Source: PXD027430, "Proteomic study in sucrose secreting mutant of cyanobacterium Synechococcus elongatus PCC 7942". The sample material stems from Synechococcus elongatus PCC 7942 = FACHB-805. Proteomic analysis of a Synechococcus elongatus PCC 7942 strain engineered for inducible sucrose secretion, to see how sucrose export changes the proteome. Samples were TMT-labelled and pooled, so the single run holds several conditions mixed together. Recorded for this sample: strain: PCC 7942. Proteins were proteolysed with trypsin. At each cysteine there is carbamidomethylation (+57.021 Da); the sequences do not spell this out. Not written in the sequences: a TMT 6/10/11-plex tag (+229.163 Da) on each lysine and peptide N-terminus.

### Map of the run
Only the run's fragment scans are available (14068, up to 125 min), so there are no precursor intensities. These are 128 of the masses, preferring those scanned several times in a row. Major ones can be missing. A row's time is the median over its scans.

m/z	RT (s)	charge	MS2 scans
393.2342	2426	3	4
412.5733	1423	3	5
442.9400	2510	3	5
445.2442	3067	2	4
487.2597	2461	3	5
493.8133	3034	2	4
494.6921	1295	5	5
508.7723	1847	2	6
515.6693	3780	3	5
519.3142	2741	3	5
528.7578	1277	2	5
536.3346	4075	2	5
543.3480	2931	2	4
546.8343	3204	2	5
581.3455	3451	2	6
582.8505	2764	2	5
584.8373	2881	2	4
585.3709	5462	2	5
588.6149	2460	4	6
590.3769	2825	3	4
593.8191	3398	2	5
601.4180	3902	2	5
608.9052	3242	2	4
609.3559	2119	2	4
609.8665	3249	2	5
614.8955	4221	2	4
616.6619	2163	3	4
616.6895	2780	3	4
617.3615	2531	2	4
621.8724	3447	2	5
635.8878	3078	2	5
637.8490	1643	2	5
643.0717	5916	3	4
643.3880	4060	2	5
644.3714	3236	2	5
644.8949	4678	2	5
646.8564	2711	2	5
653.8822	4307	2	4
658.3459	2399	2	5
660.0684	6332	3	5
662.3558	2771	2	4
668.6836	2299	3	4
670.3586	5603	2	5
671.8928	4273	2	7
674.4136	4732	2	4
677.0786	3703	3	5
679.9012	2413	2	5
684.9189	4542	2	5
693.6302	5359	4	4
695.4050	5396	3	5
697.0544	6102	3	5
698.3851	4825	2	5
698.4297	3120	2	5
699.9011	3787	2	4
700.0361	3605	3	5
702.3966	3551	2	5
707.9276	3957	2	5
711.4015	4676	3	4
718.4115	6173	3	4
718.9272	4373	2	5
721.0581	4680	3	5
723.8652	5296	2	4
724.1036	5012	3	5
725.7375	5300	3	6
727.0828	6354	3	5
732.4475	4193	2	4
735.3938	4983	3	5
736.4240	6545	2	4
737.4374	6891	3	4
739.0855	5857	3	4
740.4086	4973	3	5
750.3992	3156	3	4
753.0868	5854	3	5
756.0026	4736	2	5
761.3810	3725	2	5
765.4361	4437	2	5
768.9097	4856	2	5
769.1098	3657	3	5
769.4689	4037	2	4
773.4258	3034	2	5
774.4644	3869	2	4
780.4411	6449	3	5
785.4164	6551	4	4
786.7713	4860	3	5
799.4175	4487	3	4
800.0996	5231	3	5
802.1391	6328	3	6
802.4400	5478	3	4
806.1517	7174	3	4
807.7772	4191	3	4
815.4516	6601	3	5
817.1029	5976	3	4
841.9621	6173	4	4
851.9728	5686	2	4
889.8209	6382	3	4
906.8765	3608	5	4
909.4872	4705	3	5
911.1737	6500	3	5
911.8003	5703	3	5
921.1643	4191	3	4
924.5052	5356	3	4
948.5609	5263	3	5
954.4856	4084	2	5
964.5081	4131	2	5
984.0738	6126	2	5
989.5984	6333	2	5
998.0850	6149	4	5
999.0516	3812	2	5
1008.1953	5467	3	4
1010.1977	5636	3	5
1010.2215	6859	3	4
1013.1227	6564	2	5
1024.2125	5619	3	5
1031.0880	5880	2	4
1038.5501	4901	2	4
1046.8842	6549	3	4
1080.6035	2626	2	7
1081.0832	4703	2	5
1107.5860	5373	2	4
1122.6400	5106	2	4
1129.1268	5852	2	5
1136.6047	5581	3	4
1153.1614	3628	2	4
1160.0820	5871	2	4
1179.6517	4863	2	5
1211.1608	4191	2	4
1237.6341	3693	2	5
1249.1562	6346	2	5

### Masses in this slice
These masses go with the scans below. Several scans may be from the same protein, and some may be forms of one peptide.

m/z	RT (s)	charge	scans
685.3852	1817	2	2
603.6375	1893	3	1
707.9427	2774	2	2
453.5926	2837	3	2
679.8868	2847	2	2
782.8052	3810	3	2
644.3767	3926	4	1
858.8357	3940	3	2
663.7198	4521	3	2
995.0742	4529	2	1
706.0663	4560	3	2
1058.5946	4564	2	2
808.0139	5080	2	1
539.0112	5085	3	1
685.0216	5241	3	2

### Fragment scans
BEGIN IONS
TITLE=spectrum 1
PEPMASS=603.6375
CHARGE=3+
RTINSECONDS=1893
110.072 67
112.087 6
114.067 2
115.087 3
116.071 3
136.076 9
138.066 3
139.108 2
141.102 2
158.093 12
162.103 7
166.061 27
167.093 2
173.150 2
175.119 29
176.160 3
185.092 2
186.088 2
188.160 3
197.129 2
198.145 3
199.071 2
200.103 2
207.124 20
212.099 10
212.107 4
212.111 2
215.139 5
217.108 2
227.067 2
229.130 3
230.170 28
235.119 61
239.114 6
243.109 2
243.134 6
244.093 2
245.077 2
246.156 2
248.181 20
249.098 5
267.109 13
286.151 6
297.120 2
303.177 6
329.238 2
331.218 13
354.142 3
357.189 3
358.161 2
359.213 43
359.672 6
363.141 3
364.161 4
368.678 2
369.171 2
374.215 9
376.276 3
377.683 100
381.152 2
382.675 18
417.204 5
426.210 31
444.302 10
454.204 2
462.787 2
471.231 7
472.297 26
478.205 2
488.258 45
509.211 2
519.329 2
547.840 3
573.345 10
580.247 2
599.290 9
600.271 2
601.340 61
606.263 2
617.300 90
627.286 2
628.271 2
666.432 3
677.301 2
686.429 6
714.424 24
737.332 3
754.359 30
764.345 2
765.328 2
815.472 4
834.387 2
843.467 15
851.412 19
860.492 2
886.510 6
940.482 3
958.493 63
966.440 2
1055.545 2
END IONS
Shortlist:
1) EIELEDPHENAGAR [99%]
From: Chaperonin GroEL 2 (groEL2, Q5N3T6)
Peak assignments: 110.072 (H immonium), 112.087 (R-NH3 immonium), 158.093 (y1-NH3), 175.119 (y1), 186.088 (int NA), 200.103 (int AGA), 207.124 (int PH-CO), 215.139 (int IE-CO), 227.067 (int ED-H2O), 229.130 (y2-NH3), 230.170 (cleaved tag), 235.119 (int PH), 239.114 (int HE-CO), 243.109 (int NAG), 243.134 (int IE), 244.093 (int EN), 245.077 (int ED), 246.156 (y2), 249.098 (int HE-H2O), 267.109 (int HE), 286.151 (y3-NH3), 303.177 (y3), 331.218 (a1), 357.189 (y4-NH3), 358.161 (int LED), 359.213 (b1), 363.141 (int HEN-H2O), 364.161 (int PHE), 368.678 (y7-H2O^2+), 369.171 (y7-NH3^2+), 374.215 (y4), 377.683 (y7^2+), 381.152 (int HEN), 417.204 (y8-H2O^2+), 426.210 (y8^2+), 444.302 (a2), 471.231 (y5-NH3), 472.297 (b2), 478.205 (int PHEN), 488.258 (y5), 573.345 (a3), 599.290 (y6-H2O), 600.271 (y6-NH3), 601.340 (b3), 606.263 (int PHENAG), 617.300 (y6), 686.429 (a4), 714.424 (b4), 737.332 (y7-NH3), 754.359 (y7), 815.472 (a5), 834.387 (y8-NH3), 843.467 (b5), 851.412 (y8), 940.482 (b6-H2O), 958.493 (b6), 966.440 (y9), 1055.545 (b7)

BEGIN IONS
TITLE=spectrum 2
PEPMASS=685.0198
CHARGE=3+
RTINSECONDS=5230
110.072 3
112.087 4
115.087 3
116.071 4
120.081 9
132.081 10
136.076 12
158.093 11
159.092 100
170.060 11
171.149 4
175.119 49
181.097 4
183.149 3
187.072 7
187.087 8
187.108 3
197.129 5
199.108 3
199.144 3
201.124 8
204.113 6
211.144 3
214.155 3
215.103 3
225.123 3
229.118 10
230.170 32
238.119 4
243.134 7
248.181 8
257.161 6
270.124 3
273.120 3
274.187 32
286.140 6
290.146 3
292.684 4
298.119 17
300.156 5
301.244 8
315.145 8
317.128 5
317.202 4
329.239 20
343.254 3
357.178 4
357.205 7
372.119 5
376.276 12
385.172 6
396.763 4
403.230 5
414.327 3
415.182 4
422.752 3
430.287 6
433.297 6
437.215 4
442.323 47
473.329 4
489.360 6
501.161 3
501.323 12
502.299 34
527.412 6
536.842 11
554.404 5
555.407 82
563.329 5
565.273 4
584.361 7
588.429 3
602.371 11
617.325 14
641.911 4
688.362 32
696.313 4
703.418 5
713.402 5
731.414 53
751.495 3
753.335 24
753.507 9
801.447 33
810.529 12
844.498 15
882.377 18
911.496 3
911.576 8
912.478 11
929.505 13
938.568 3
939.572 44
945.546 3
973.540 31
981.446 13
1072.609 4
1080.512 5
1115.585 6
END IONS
Shortlist:
1) SLATELEVVEGMQFDR [99%]
From: Chaperonin GroEL 2 (groEL2, Q5N3T6)
Peak assignments: 112.087 (R-NH3 immonium), 120.081 (F immonium), 158.093 (y1-NH3), 175.119 (y1), 230.170 (cleaved tag), 273.120 (y2-NH3), 286.140 (int VEG), 290.146 (y2), 317.128 (int GMQ), 317.202 (b1), 430.287 (b2), 437.215 (y3), 473.329 (a3), 501.323 (b3), 565.273 (y4), 584.361 (b4-H2O), 602.371 (b4), 696.313 (y5), 703.418 (a5), 713.402 (b5-H2O), 731.414 (b5), 753.335 (y6), 844.498 (b6), 882.377 (y7), 945.546 (a7), 973.540 (b7), 981.446 (y8), 1072.609 (b8), 1080.512 (y9)
Looks chimeric with: VLLPTGEWQLADVEVR, 3+, precursor 685.39. Ions: 274.187 (y2), 403.230 (y3), 442.323 (b2), 502.299 (y4), 555.407 (b3), 617.325 (y5), 688.362 (y6), 753.507 (b5), 801.447 (y7), 810.529 (b6), 929.505 (y8), 939.572 (b7), 1115.585 (y9)

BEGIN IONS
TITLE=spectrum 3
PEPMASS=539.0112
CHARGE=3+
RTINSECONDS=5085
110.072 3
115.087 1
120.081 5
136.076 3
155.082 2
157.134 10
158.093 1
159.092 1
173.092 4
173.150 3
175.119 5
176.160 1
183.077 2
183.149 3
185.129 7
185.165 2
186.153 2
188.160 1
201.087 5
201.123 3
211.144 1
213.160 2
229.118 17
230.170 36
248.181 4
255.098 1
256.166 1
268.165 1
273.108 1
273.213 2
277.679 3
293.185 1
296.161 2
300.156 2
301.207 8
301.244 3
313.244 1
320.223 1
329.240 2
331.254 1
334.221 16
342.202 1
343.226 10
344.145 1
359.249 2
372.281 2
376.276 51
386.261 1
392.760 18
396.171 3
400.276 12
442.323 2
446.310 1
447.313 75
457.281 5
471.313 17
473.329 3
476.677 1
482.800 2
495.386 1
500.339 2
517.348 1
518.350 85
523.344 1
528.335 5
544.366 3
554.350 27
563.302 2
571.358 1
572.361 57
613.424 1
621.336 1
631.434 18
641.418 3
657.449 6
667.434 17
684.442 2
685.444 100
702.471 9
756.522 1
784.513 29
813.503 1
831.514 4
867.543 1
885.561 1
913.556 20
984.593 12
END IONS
Shortlist:
1) AVATLVEAIAAK [99%]
From: Chaperonin GroEL 2 (groEL2, Q5N3T6)
Peak assignments: 155.082 (int AT-H2O), 157.134 (int AI-CO), 173.092 (int AT), 183.077 (int EA-H2O), 185.129 (int AI), 185.165 (int LV-CO), 201.087 (int EA), 201.123 (int VE-CO), 213.160 (int LV), 229.118 (int VE), 230.170 (cleaved tag), 256.166 (int AIA), 273.213 (a1), 300.156 (int VEA), 301.207 (b1), 342.202 (int LVE), 343.226 (y5-NH3^2+), 359.249 (y1-NH3), 372.281 (a2), 376.276 (y1), 400.276 (b2), 447.313 (y2), 457.281 (y7-NH3^2+), 471.313 (b3), 500.339 (y3-H2O), 518.350 (y3), 544.366 (a4), 554.350 (b4-H2O), 572.361 (b4), 613.424 (y4-H2O), 631.434 (y4), 657.449 (a5), 667.434 (b5-H2O), 685.444 (b5), 702.471 (y5), 756.522 (a6), 784.513 (b6), 813.503 (y6-H2O), 831.514 (y6), 885.561 (a7), 913.556 (b7), 984.593 (b8)

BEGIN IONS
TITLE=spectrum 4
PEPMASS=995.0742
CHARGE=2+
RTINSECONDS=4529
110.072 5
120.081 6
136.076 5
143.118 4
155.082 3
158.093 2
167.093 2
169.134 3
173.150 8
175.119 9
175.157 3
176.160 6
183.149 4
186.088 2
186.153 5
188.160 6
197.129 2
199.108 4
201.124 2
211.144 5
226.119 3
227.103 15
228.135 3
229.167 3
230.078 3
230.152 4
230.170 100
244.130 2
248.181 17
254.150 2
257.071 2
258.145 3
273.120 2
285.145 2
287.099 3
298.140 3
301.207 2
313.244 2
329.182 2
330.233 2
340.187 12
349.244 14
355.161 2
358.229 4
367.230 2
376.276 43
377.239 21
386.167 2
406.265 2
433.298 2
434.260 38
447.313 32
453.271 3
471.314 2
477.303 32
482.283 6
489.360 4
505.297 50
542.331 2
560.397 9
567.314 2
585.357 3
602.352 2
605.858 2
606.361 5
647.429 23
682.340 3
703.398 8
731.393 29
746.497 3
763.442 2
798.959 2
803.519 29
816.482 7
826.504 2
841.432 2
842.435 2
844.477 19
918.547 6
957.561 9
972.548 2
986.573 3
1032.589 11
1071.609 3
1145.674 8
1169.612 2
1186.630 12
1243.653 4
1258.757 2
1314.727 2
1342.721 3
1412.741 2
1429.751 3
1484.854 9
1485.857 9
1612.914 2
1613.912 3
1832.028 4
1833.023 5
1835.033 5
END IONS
Shortlist:
1) FGAPEIINDGVSIAK [99%]
From: Chaperonin GroEL 2 (groEL2, Q5N3T6)
Peak assignments: 120.081 (F immonium), 199.108 (int PE-CO), 201.124 (int SI), 226.119 (int GAP), 227.103 (int PE), 228.135 (int IN), 230.078 (int ND), 230.170 (cleaved tag), 244.130 (int GVS), 287.099 (int NDG), 298.140 (int APE), 340.187 (int PEI), 349.244 (a1), 355.161 (int GAPE), 376.276 (y1), 377.239 (b1), 386.167 (int NDGV), 406.265 (a2), 434.260 (b2), 447.313 (y2), 453.271 (int PEII), 477.303 (a3), 505.297 (b3), 560.397 (y3), 567.314 (int PEIIN), 602.352 (b4), 647.429 (y4), 682.340 (int PEIIND), 703.398 (a5), 731.393 (b5), 746.497 (y5), 803.519 (y6), 816.482 (a6), 844.477 (b6), 918.547 (y7), 957.561 (b7), 1032.589 (y8), 1071.609 (b8), 1145.674 (y9), 1169.612 (b9-NH3), 1186.630 (b9), 1243.653 (b10), 1258.757 (y10), 1314.727 (a11), 1342.721 (b11), 1429.751 (b12), 1484.854 (y12), 1485.857 (y12 13C), 1612.914 (y14), 1613.912 (y14 13C)

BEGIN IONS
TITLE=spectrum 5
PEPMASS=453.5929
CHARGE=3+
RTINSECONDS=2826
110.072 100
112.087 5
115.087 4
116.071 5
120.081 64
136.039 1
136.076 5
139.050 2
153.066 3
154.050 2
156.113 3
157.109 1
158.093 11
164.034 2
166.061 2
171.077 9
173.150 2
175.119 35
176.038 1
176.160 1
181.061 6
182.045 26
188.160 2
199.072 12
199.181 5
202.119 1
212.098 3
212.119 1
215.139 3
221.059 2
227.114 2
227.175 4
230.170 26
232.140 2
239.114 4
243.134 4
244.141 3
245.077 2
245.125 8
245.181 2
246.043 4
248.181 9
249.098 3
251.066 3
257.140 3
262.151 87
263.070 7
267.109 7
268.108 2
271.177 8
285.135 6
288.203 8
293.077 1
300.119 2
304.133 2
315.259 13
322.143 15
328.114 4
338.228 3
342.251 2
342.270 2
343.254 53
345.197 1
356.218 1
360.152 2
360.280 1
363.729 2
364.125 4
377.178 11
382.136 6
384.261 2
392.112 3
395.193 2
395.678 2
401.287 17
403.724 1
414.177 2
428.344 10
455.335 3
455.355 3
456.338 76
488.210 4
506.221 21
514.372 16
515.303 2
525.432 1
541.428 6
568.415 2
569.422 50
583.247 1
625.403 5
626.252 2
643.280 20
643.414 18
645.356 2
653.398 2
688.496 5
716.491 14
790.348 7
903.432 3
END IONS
Shortlist:
1) LILFHEDSR [99%]
From: Chaperonin GroEL 2 (groEL2, Q5N3T6)
Peak assignments: 110.072 (H immonium), 112.087 (R-NH3 immonium), 120.081 (F immonium), 157.109 (y1-H2O), 158.093 (y1-NH3), 175.119 (y1), 199.181 (int IL-CO), 227.175 (int IL), 230.170 (cleaved tag), 239.114 (int HE-CO), 244.141 (y2-H2O), 245.077 (int ED), 245.125 (y2-NH3), 249.098 (int HE-H2O), 257.140 (int FH-CO), 262.151 (y2), 267.109 (int HE), 285.135 (int FH), 315.259 (a1), 322.143 (y5^2+), 343.254 (b1), 360.152 (y3-NH3), 364.125 (int HED-H2O), 377.178 (y3), 382.136 (int HED), 395.678 (y6^2+), 414.177 (int FHE), 428.344 (a2), 456.338 (b2), 488.210 (y4-H2O), 506.221 (y4), 541.428 (a3), 569.422 (b3), 626.252 (y5-NH3), 643.280 (y5), 688.496 (a4), 716.491 (b4), 790.348 (y6), 903.432 (y7)

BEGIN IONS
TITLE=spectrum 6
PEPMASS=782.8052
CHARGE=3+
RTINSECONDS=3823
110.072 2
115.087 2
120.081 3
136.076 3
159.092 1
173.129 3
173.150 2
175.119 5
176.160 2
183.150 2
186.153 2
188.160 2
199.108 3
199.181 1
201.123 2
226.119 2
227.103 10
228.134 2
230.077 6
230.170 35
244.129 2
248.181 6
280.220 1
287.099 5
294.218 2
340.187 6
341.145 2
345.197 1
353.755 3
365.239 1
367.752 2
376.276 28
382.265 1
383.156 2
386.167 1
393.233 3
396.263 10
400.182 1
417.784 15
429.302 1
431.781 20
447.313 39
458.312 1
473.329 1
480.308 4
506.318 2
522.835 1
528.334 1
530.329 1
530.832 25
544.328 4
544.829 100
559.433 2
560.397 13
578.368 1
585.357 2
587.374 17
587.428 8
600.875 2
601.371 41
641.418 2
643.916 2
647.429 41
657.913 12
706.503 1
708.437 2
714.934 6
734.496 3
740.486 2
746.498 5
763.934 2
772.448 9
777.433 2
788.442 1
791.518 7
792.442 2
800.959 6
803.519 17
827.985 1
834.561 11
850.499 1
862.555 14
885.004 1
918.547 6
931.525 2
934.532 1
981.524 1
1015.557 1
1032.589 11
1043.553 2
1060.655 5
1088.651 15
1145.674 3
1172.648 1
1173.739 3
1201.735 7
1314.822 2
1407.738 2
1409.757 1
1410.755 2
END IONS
Compared with scan 4, the neutral mass is about 357.26 Da heavier. The peaks in common include scan 4's y2, y3, y4, y5, y6, y7, y8 and y9. Shifted by that mass: that scan's b1 to 734.496 (b2 here), b2 to 791.518 (b3 here), b3 to 862.555 (b4 here), b5 to 1088.651 (b6 here), b6 to 1201.735 (b7 here).
Shortlist:
1) KFGAPEIINDGVSIAK [99%]
From: Chaperonin GroEL 2 (groEL2, Q5N3T6)
Peak assignments: 120.081 (F immonium), 173.129 (int SI-CO), 199.108 (int PE-CO), 201.123 (int SI), 226.119 (int GAP), 227.103 (int PE), 228.134 (int IN), 230.077 (int ND), 230.170 (cleaved tag), 244.129 (int GVS), 287.099 (int NDG), 294.218 (b1^2+), 340.187 (int PEI), 365.239 (y5-NH3^2+), 367.752 (b2^2+), 376.276 (y1), 386.167 (int NDGV), 396.263 (b3^2+), 400.182 (int INDG), 429.302 (y2-H2O), 431.781 (b4^2+), 447.313 (y2), 480.308 (b5^2+), 544.829 (b6^2+), 559.433 (a1), 560.397 (y3), 587.428 (b1), 601.371 (b7^2+), 647.429 (y4), 657.913 (b8^2+), 706.503 (a2), 714.934 (b9^2+), 734.496 (b2), 746.498 (y5), 763.934 (b10-NH3^2+), 772.448 (b10^2+), 791.518 (b3), 792.442 (b11-NH3^2+), 800.959 (b11^2+), 803.519 (y6), 834.561 (a4), 850.499 (b12^2+), 862.555 (b4), 885.004 (b13-H2O^2+), 918.547 (y7), 1015.557 (y8-NH3), 1032.589 (y8), 1060.655 (a6), 1088.651 (b6), 1145.674 (y9), 1173.739 (a7), 1201.735 (b7), 1314.822 (b8)

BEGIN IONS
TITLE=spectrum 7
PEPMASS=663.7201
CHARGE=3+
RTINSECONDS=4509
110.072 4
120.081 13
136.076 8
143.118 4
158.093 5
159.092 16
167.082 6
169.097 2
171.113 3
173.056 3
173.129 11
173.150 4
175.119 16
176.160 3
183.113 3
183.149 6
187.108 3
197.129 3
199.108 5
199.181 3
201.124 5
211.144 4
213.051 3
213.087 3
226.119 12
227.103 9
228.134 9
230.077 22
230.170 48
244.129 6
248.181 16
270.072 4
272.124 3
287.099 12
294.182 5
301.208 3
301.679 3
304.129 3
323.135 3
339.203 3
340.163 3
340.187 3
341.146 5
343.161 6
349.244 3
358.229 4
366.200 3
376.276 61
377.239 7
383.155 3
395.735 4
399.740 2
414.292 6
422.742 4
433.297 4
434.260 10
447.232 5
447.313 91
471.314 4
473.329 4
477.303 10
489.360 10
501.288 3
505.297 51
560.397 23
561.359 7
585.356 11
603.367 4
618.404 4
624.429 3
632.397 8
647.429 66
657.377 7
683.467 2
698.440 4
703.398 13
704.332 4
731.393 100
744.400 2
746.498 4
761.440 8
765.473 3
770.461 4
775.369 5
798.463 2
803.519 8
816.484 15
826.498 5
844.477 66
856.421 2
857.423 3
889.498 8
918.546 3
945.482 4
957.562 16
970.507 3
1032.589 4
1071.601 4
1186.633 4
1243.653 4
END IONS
Same neutral mass as scan 4, in a different charge state and at about the same time. Recurring here: scan 4's y1, y2, y3, y4, y5, y6, y7 and y8.
Shortlist:
1) FGAPEIINDGVSIAK [99%]
From: Chaperonin GroEL 2 (groEL2, Q5N3T6)
Peak assignments: 120.081 (F immonium), 169.097 (int AP), 173.056 (int DG), 173.129 (int SI-CO), 183.113 (int SI-H2O), 187.108 (int VS), 199.108 (int PE-CO), 201.124 (int SI), 226.119 (int GAP), 227.103 (int PE), 228.134 (int IN), 230.077 (int ND), 230.170 (cleaved tag), 244.129 (int GVS), 272.124 (int DGV), 287.099 (int NDG), 340.187 (int PEI), 343.161 (int IND), 349.244 (a1), 376.276 (y1), 377.239 (b1), 434.260 (b2), 447.313 (y2), 477.303 (a3), 505.297 (b3), 560.397 (y3), 647.429 (y4), 703.398 (a5), 731.393 (b5), 746.498 (y5), 803.519 (y6), 816.484 (a6), 844.477 (b6), 918.546 (y7), 957.562 (b7), 1032.589 (y8), 1071.601 (b8), 1186.633 (b9), 1243.653 (b10)

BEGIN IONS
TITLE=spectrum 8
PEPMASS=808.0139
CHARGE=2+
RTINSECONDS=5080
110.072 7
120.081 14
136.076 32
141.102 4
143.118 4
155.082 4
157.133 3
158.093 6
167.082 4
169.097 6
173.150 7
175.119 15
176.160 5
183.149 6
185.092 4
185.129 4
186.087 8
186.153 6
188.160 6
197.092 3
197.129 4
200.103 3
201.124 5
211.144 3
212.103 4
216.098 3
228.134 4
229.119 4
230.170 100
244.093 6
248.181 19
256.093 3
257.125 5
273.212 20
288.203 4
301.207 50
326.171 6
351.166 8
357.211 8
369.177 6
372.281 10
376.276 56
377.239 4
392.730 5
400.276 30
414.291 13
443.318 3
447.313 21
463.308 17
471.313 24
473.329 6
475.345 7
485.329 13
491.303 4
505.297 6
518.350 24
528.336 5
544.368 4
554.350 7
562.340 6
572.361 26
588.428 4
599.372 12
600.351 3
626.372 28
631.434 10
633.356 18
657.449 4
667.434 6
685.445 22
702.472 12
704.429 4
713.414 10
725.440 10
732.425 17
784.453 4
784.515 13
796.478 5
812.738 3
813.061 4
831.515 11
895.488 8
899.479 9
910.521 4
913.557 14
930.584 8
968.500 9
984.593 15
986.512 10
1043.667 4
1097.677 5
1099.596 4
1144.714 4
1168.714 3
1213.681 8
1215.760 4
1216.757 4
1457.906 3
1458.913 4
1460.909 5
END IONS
Same neutral mass as scan 3, at another charge and at about the same time. Recurring here: that scan's b7, b8, y1, y2, y3, y4, y5 and y6.
Shortlist:
1) AVATLVEAIAAK [99%]
From: Chaperonin GroEL 2 (groEL2, Q5N3T6)
Peak assignments: 157.133 (int AI-CO), 185.129 (int AI), 201.124 (int VE-CO), 229.119 (int VE), 230.170 (cleaved tag), 273.212 (a1), 301.207 (b1), 372.281 (a2), 376.276 (y1), 400.276 (b2), 443.318 (a3), 447.313 (y2), 471.313 (b3), 518.350 (y3), 544.368 (a4), 554.350 (b4-H2O), 572.361 (b4), 599.372 (y10-H2O^2+), 631.434 (y4), 657.449 (a5), 667.434 (b5-H2O), 685.445 (b5), 702.472 (y5), 784.515 (b6), 831.515 (y6), 913.557 (b7), 930.584 (y7), 984.593 (b8), 1043.667 (y8), 1097.677 (b9), 1144.714 (y9), 1168.714 (b10), 1215.760 (y10), 1216.757 (y10 13C)

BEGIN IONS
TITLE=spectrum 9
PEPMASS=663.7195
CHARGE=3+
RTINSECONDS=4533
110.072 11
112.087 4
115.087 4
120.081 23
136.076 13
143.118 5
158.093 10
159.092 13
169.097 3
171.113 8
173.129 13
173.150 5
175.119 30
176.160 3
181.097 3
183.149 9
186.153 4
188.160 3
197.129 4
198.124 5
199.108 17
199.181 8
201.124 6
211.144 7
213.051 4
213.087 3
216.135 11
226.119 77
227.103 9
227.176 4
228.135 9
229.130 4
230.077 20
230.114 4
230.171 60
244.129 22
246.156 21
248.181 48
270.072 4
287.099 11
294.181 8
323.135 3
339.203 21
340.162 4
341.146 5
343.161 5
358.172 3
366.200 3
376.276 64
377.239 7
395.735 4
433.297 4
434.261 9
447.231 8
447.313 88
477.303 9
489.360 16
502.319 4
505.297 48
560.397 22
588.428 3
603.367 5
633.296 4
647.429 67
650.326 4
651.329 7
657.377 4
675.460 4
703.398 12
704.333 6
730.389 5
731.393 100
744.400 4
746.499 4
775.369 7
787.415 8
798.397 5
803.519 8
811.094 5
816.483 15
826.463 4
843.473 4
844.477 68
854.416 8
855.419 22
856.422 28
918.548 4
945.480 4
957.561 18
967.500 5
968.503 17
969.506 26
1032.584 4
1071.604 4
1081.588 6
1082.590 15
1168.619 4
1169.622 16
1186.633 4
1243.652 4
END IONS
The same precursor as scan 7 and at about the same time. Recurring here: that scan's y1, y2, y3, y4, y5, y6, y7 and y8.
Shortlist:
1) FGAPEIINDGVSIAK [99%]
From: Chaperonin GroEL 2 (groEL2, Q5N3T6)
Peak assignments: 120.081 (F immonium), 169.097 (int AP), 173.129 (int SI-CO), 199.108 (int PE-CO), 199.181 (int II-CO), 201.124 (int SI), 226.119 (int GAP), 227.103 (int PE), 227.176 (int II), 228.135 (int IN), 230.077 (int ND), 230.171 (cleaved tag), 244.129 (int GVS), 287.099 (int NDG), 343.161 (int IND), 376.276 (y1), 377.239 (b1), 434.261 (b2), 447.313 (y2), 477.303 (a3), 505.297 (b3), 560.397 (y3), 647.429 (y4), 703.398 (a5), 731.393 (b5), 746.499 (y5), 803.519 (y6), 816.483 (a6), 826.463 (b6-H2O), 844.477 (b6), 918.548 (y7), 957.561 (b7), 1032.584 (y8), 1071.604 (b8), 1168.619 (b9-H2O), 1186.633 (b9), 1243.652 (b10)

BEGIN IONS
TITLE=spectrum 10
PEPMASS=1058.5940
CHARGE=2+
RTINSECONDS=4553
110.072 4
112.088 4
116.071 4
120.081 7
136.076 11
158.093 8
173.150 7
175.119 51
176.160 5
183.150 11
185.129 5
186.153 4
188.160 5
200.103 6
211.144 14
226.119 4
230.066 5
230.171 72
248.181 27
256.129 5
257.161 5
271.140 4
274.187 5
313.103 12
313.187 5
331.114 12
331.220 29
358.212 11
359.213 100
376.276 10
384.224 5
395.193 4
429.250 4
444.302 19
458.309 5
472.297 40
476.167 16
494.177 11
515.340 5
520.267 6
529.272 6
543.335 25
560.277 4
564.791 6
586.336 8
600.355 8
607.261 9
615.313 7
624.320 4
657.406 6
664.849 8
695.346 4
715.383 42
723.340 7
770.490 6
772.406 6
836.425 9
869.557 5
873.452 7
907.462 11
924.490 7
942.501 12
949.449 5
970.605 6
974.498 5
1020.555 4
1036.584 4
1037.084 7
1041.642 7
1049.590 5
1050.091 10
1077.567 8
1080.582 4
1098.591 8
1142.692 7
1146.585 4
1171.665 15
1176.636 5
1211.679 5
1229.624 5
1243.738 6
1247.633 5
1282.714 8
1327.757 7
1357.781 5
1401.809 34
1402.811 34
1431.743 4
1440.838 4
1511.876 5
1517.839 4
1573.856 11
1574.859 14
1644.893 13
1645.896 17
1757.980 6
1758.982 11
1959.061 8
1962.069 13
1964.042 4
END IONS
Shortlist:
1) EIAGDGTTTATVLAQAIVR [99%]
From: Chaperonin GroEL 2 (groEL2, Q5N3T6)
Peak assignments: 112.088 (R-NH3 immonium), 158.093 (y1-NH3), 175.119 (y1), 185.129 (int IA), 200.103 (int AQ), 230.171 (cleaved tag), 257.161 (y2-NH3), 271.140 (int AQA), 274.187 (y2), 313.187 (int LAQ), 331.220 (a1), 359.213 (b1), 384.224 (int LAQA), 444.302 (a2), 458.309 (y4), 472.297 (b2), 515.340 (a3), 543.335 (b3), 600.355 (b4), 657.406 (y6), 715.383 (b5), 770.490 (y7), 772.406 (b6), 869.557 (y8), 873.452 (b7), 970.605 (y9), 974.498 (b8), 1041.642 (y10), 1049.590 (p-H2O^2+), 1050.091 (p-NH3^2+), 1142.692 (y11), 1146.585 (b10), 1229.624 (b11-H2O), 1243.738 (y12), 1247.633 (b11), 1327.757 (y13-NH3), 1401.809 (y14), 1402.811 (y14 13C), 1573.856 (y16), 1574.859 (y16 13C), 1644.893 (y17), 1645.896 (y17 13C), 1757.980 (y18), 1758.982 (y18 13C)

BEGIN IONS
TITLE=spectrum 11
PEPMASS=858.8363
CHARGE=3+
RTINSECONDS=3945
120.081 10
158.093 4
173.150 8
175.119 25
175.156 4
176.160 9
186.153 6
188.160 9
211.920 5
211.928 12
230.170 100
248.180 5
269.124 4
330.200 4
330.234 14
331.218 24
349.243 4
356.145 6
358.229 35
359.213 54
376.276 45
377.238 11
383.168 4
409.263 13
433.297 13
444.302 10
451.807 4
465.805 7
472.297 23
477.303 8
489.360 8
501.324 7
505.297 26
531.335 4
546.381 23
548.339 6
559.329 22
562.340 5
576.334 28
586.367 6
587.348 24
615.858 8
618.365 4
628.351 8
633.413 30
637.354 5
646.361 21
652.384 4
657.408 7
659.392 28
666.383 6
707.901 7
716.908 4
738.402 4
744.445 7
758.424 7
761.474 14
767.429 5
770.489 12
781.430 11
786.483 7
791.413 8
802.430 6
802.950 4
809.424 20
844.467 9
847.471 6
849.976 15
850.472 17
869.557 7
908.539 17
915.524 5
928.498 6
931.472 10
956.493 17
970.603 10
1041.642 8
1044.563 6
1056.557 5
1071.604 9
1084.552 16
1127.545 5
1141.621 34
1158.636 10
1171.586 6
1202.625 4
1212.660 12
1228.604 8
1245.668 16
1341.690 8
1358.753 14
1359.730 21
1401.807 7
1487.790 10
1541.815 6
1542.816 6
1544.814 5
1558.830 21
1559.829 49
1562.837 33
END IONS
Relative to scan 10, the neutral mass is about 458.31 Da heavier. Recurring here: scan 10's y1, y6, y7, y8, y9, y10 and y14.
Shortlist:
1) TKEIAGDGTTTATVLAQAIVR [99%]
From: Chaperonin GroEL 2 (groEL2, Q5N3T6)
Peak assignments: 158.093 (y1-NH3), 175.119 (y1), 230.170 (cleaved tag), 331.218 (b1), 377.238 (y7-NH3^2+), 409.263 (b3^2+), 465.805 (b4^2+), 501.324 (b5^2+), 586.367 (y5), 587.348 (b7^2+), 615.858 (b8^2+), 657.408 (y6), 666.383 (b9^2+), 707.901 (b10-H2O^2+), 716.908 (b10^2+), 758.424 (b11-H2O^2+), 767.429 (b11^2+), 770.489 (y7), 802.950 (b12^2+), 844.467 (b13-H2O^2+), 869.557 (y8), 970.603 (y9), 1041.642 (y10), 1401.807 (y14)

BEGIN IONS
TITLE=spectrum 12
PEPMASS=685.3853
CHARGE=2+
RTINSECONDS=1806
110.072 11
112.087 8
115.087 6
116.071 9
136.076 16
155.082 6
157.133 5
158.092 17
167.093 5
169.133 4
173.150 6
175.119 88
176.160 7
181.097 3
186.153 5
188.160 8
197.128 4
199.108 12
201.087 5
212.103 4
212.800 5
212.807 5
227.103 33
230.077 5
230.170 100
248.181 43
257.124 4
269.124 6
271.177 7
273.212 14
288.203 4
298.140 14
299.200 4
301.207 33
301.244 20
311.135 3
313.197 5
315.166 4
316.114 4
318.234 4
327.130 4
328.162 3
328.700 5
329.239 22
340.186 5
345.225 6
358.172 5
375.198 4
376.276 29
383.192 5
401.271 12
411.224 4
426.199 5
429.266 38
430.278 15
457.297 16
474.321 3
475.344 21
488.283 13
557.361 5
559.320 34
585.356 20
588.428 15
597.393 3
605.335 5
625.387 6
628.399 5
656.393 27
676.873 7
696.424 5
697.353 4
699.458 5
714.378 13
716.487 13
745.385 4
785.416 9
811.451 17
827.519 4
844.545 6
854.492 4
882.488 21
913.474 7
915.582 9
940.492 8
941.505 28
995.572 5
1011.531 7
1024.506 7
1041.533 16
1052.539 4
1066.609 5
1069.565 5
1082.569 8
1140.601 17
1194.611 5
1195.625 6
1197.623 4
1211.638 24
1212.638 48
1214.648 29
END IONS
Shortlist:
1) AQPVADEAAIR [98%]
From: Chaperonin GroEL 2 (groEL2, Q5N3T6)
Peak assignments: 112.087 (R-NH3 immonium), 158.092 (y1-NH3), 175.119 (y1), 230.170 (cleaved tag), 271.177 (y2-NH3), 273.212 (a1), 288.203 (y2), 301.207 (b1), 316.114 (int ADE), 383.192 (int PVAD), 401.271 (a2), 429.266 (b2), 430.278 (y4), 559.320 (y5), 597.393 (a4), 625.387 (b4), 676.873 (p-NH3^2+), 696.424 (b5), 745.385 (y7), 811.451 (b6), 940.492 (b7), 941.505 (y9), 1011.531 (b8), 1052.539 (y10-NH3), 1069.565 (y10), 1082.569 (b9)
Looks chimeric with: VQQAPEIAER, 2+, precursor 685.39. Ions: 375.198 (y3), 457.297 (b2), 488.283 (y4), 585.356 (b3), 656.393 (b4), 714.378 (y6), 785.416 (y7), 882.488 (b6), 913.474 (y8), 995.572 (b7), 1041.533 (y9), 1066.609 (b8)

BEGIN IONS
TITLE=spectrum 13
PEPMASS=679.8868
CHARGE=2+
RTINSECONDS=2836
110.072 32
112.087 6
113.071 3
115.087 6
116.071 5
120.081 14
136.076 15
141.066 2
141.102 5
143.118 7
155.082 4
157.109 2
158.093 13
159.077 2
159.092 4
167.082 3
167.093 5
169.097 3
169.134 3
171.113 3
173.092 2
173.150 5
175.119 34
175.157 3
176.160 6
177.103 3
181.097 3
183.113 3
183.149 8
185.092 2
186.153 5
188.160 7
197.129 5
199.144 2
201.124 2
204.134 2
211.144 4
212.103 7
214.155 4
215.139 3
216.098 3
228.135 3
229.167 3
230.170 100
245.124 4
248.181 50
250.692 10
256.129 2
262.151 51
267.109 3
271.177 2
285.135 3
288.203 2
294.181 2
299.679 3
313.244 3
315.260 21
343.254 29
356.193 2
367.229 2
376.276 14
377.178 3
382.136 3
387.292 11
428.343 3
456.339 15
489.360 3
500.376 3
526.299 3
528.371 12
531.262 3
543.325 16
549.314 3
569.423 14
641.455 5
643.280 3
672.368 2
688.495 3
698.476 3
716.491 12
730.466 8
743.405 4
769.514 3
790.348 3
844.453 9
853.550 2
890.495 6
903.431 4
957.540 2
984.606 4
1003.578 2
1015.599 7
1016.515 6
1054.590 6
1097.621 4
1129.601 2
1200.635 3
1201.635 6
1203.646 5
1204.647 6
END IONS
Same neutral mass as scan 5, at another charge and at about the same time. Recurring here: scan 5's b3, b4, y1, y2, y3, y5, y6 and y7.
Shortlist:
1) LILFHEDSR [99%]
From: Chaperonin GroEL 2 (groEL2, Q5N3T6)
Peak assignments: 110.072 (H immonium), 112.087 (R-NH3 immonium), 120.081 (F immonium), 157.109 (y1-H2O), 158.093 (y1-NH3), 175.119 (y1), 230.170 (cleaved tag), 245.124 (y2-NH3), 262.151 (y2), 315.260 (a1), 343.254 (b1), 377.178 (y3), 382.136 (int HED), 428.343 (a2), 456.339 (b2), 549.314 (b7^2+), 569.423 (b3), 643.280 (y5), 688.495 (a4), 698.476 (b4-H2O), 716.491 (b4), 790.348 (y6), 853.550 (b5), 903.431 (y7), 1016.515 (y8), 1097.621 (b7)

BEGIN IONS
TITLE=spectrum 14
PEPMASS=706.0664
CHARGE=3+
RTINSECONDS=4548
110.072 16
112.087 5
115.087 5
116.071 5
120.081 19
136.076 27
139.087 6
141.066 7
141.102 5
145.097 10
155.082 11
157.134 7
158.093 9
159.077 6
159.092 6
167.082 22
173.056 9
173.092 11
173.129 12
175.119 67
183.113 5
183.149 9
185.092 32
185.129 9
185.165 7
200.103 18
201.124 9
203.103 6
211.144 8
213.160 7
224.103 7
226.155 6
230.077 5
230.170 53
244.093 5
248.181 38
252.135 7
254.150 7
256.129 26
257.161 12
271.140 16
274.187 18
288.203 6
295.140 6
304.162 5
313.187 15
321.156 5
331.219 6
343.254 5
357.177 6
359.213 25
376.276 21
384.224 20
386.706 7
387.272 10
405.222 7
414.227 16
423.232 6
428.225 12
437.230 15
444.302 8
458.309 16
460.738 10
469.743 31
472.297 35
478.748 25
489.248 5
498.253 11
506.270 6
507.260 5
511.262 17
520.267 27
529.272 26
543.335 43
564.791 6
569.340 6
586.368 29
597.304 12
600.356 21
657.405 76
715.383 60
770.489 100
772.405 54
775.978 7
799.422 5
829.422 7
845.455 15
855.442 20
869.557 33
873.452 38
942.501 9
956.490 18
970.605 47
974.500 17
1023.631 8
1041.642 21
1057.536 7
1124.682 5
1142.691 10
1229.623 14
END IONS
The same neutral mass as scan 10, at another charge and at about the same time. Shared peaks include that scan's y2, y4, y6, y7, y8, y9, y10 and y11.
Shortlist:
1) EIAGDGTTTATVLAQAIVR [99%]
From: Chaperonin GroEL 2 (groEL2, Q5N3T6)
Peak assignments: 112.087 (R-NH3 immonium), 141.066 (int GT-H2O), 145.097 (int TA-CO), 155.082 (int TA-H2O), 157.134 (int IA-CO), 158.093 (y1-NH3), 159.077 (int GT), 173.056 (int GD), 173.092 (int TA), 173.129 (int TV-CO), 175.119 (y1), 183.113 (int TV-H2O), 185.092 (int TT-H2O), 185.129 (int IA), 185.165 (int VL-CO), 200.103 (int AQ), 201.124 (int TV), 203.103 (int TT), 213.160 (int VL), 230.077 (int GDG), 230.170 (cleaved tag), 244.093 (int AGD), 257.161 (y2-NH3), 271.140 (int AQA), 274.187 (y2), 313.187 (int LAQ), 331.219 (a1), 357.177 (int IAGD), 359.213 (b1), 384.224 (int LAQA), 387.272 (y3), 444.302 (a2), 458.309 (y4), 472.297 (b2), 543.335 (b3), 569.340 (y5-NH3), 586.368 (y5), 600.356 (b4), 657.405 (y6), 715.383 (b5), 770.489 (y7), 772.405 (b6), 845.455 (a7), 855.442 (b7-H2O), 869.557 (y8), 873.452 (b7), 956.490 (b8-H2O), 970.605 (y9), 974.500 (b8), 1023.631 (y10-H2O), 1041.642 (y10), 1057.536 (b9-H2O), 1124.682 (y11-H2O), 1142.691 (y11), 1229.623 (b11-H2O)

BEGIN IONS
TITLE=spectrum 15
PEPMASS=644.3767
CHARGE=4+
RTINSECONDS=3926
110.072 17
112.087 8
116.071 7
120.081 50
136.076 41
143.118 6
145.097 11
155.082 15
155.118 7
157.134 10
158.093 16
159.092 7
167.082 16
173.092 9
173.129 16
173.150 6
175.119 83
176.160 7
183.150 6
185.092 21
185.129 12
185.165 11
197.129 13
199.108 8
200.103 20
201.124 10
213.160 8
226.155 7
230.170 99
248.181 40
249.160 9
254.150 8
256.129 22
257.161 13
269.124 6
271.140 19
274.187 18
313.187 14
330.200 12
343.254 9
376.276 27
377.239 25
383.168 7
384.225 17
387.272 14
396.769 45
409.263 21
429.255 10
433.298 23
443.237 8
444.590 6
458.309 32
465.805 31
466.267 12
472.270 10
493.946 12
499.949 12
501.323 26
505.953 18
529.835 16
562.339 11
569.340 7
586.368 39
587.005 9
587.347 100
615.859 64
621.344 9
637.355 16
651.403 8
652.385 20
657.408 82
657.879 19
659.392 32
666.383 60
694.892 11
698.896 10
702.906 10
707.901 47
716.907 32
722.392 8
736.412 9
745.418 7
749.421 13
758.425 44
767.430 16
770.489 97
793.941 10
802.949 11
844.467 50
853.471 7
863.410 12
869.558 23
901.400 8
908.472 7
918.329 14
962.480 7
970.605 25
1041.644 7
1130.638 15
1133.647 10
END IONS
The same neutral mass as scan 11, in a different charge state and at about the same time. Shared peaks include scan 11's b12^2+, y1, y5, y6, y7, y8, y9 and y10.
Shortlist:
1) TKEIAGDGTTTATVLAQAIVR [99%]
From: Chaperonin GroEL 2 (groEL2, Q5N3T6)
Peak assignments: 112.087 (R-NH3 immonium), 145.097 (int TA-CO), 155.082 (int TA-H2O), 157.134 (int IA-CO), 158.093 (y1-NH3), 173.092 (int TA), 173.129 (int TV-CO), 175.119 (y1), 185.129 (int IA), 185.165 (int VL-CO), 200.103 (int AQ), 201.124 (int TV), 213.160 (int VL), 230.170 (cleaved tag), 257.161 (y2-NH3), 271.140 (int AQA), 274.187 (y2), 313.187 (int LAQ), 377.239 (y7-NH3^2+), 384.225 (int LAQA), 387.272 (y3), 409.263 (b3^2+), 458.309 (y4), 465.805 (b4^2+), 501.323 (b5^2+), 529.835 (b6^2+), 569.340 (y5-NH3), 586.368 (y5), 587.347 (b7^2+), 615.859 (b8^2+), 657.408 (y6), 666.383 (b9^2+), 707.901 (b10-H2O^2+), 716.907 (b10^2+), 758.425 (b11-H2O^2+), 767.430 (b11^2+), 770.489 (y7), 793.941 (b12-H2O^2+), 802.949 (b12^2+), 844.467 (b13-H2O^2+), 853.471 (b13^2+), 869.558 (y8), 970.605 (y9), 1041.644 (y10)

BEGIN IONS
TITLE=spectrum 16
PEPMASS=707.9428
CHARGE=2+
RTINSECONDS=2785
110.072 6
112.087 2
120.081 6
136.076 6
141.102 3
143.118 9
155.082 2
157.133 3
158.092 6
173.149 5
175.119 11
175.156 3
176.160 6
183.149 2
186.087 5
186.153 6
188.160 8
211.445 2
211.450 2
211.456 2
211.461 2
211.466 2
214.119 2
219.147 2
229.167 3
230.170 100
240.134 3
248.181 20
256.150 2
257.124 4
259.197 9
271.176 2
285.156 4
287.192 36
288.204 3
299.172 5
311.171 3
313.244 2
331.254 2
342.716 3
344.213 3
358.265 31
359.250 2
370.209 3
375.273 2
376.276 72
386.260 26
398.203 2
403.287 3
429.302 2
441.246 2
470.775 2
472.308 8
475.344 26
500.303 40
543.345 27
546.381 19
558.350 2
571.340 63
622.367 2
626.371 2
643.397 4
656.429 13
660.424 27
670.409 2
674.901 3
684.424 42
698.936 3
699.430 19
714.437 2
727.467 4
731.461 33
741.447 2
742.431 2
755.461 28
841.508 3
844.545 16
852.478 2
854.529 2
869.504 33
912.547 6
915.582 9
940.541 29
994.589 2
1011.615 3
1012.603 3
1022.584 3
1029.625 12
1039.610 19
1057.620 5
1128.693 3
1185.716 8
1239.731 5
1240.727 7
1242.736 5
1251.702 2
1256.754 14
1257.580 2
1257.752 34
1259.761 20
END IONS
Shortlist:
1) GVNALANAVK [99%]
From: Chaperonin GroEL 2 (groEL2, Q5N3T6)
Peak assignments: 158.092 (int NA-CO), 186.087 (int NA), 214.119 (int VN), 230.170 (cleaved tag), 257.124 (int ANA), 259.197 (a1), 285.156 (int VNA), 287.192 (b1), 299.172 (int NAL), 358.265 (a2), 359.250 (y1-NH3), 370.209 (int NALA), 376.276 (y1), 386.260 (b2), 472.308 (a3), 475.344 (y2), 500.303 (b3), 543.345 (a4), 546.381 (y3), 571.340 (b4), 643.397 (y4-NH3), 656.429 (a5), 660.424 (y4), 684.424 (b5), 698.936 (p-H2O^2+), 699.430 (p-NH3^2+), 714.437 (y5-NH3), 727.467 (a6), 731.461 (y5), 755.461 (b6), 841.508 (a7), 844.545 (y6), 852.478 (b7-NH3), 869.504 (b7), 912.547 (a8), 915.582 (y7), 940.541 (b8), 1011.615 (a9), 1012.603 (y8-NH3), 1022.584 (b9-NH3), 1029.625 (y8), 1039.610 (b9), 1128.693 (y9)

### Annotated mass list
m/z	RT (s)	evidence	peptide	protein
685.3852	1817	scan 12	AQPVADEAAIR	groEL2
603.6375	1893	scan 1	EIELEDPHENAGAR	groEL2
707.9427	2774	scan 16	GVNALANAVK	groEL2
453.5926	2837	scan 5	LILFHEDSR	groEL2
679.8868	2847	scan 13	LILFHEDSR	groEL2
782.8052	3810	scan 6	KFGAPEIINDGVSIAK	groEL2
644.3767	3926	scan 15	TKEIAGDGTTTATVLAQAIVR	groEL2
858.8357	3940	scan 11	TKEIAGDGTTTATVLAQAIVR	groEL2
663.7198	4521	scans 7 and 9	FGAPEIINDGVSIAK	groEL2
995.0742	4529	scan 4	FGAPEIINDGVSIAK	groEL2
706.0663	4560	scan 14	EIAGDGTTTATVLAQAIVR	groEL2
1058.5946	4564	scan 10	EIAGDGTTTATVLAQAIVR	groEL2
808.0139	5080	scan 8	AVATLVEAIAAK	groEL2
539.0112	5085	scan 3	AVATLVEAIAAK	groEL2
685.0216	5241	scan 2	SLATELEVVEGMQFDR	groEL2

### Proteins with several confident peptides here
- Scans 1, 2, 3, 4, 5, 6, 7, 8, 9, 10, 11, 12, 13, 14, 15 and 16: 10 peptides of Chaperonin GroEL 2 (groEL2, Q5N3T6). These scans cover residues 4-12, 18-27, 42-71, 80-100, 122-144 and 181-196 of its 555 residues.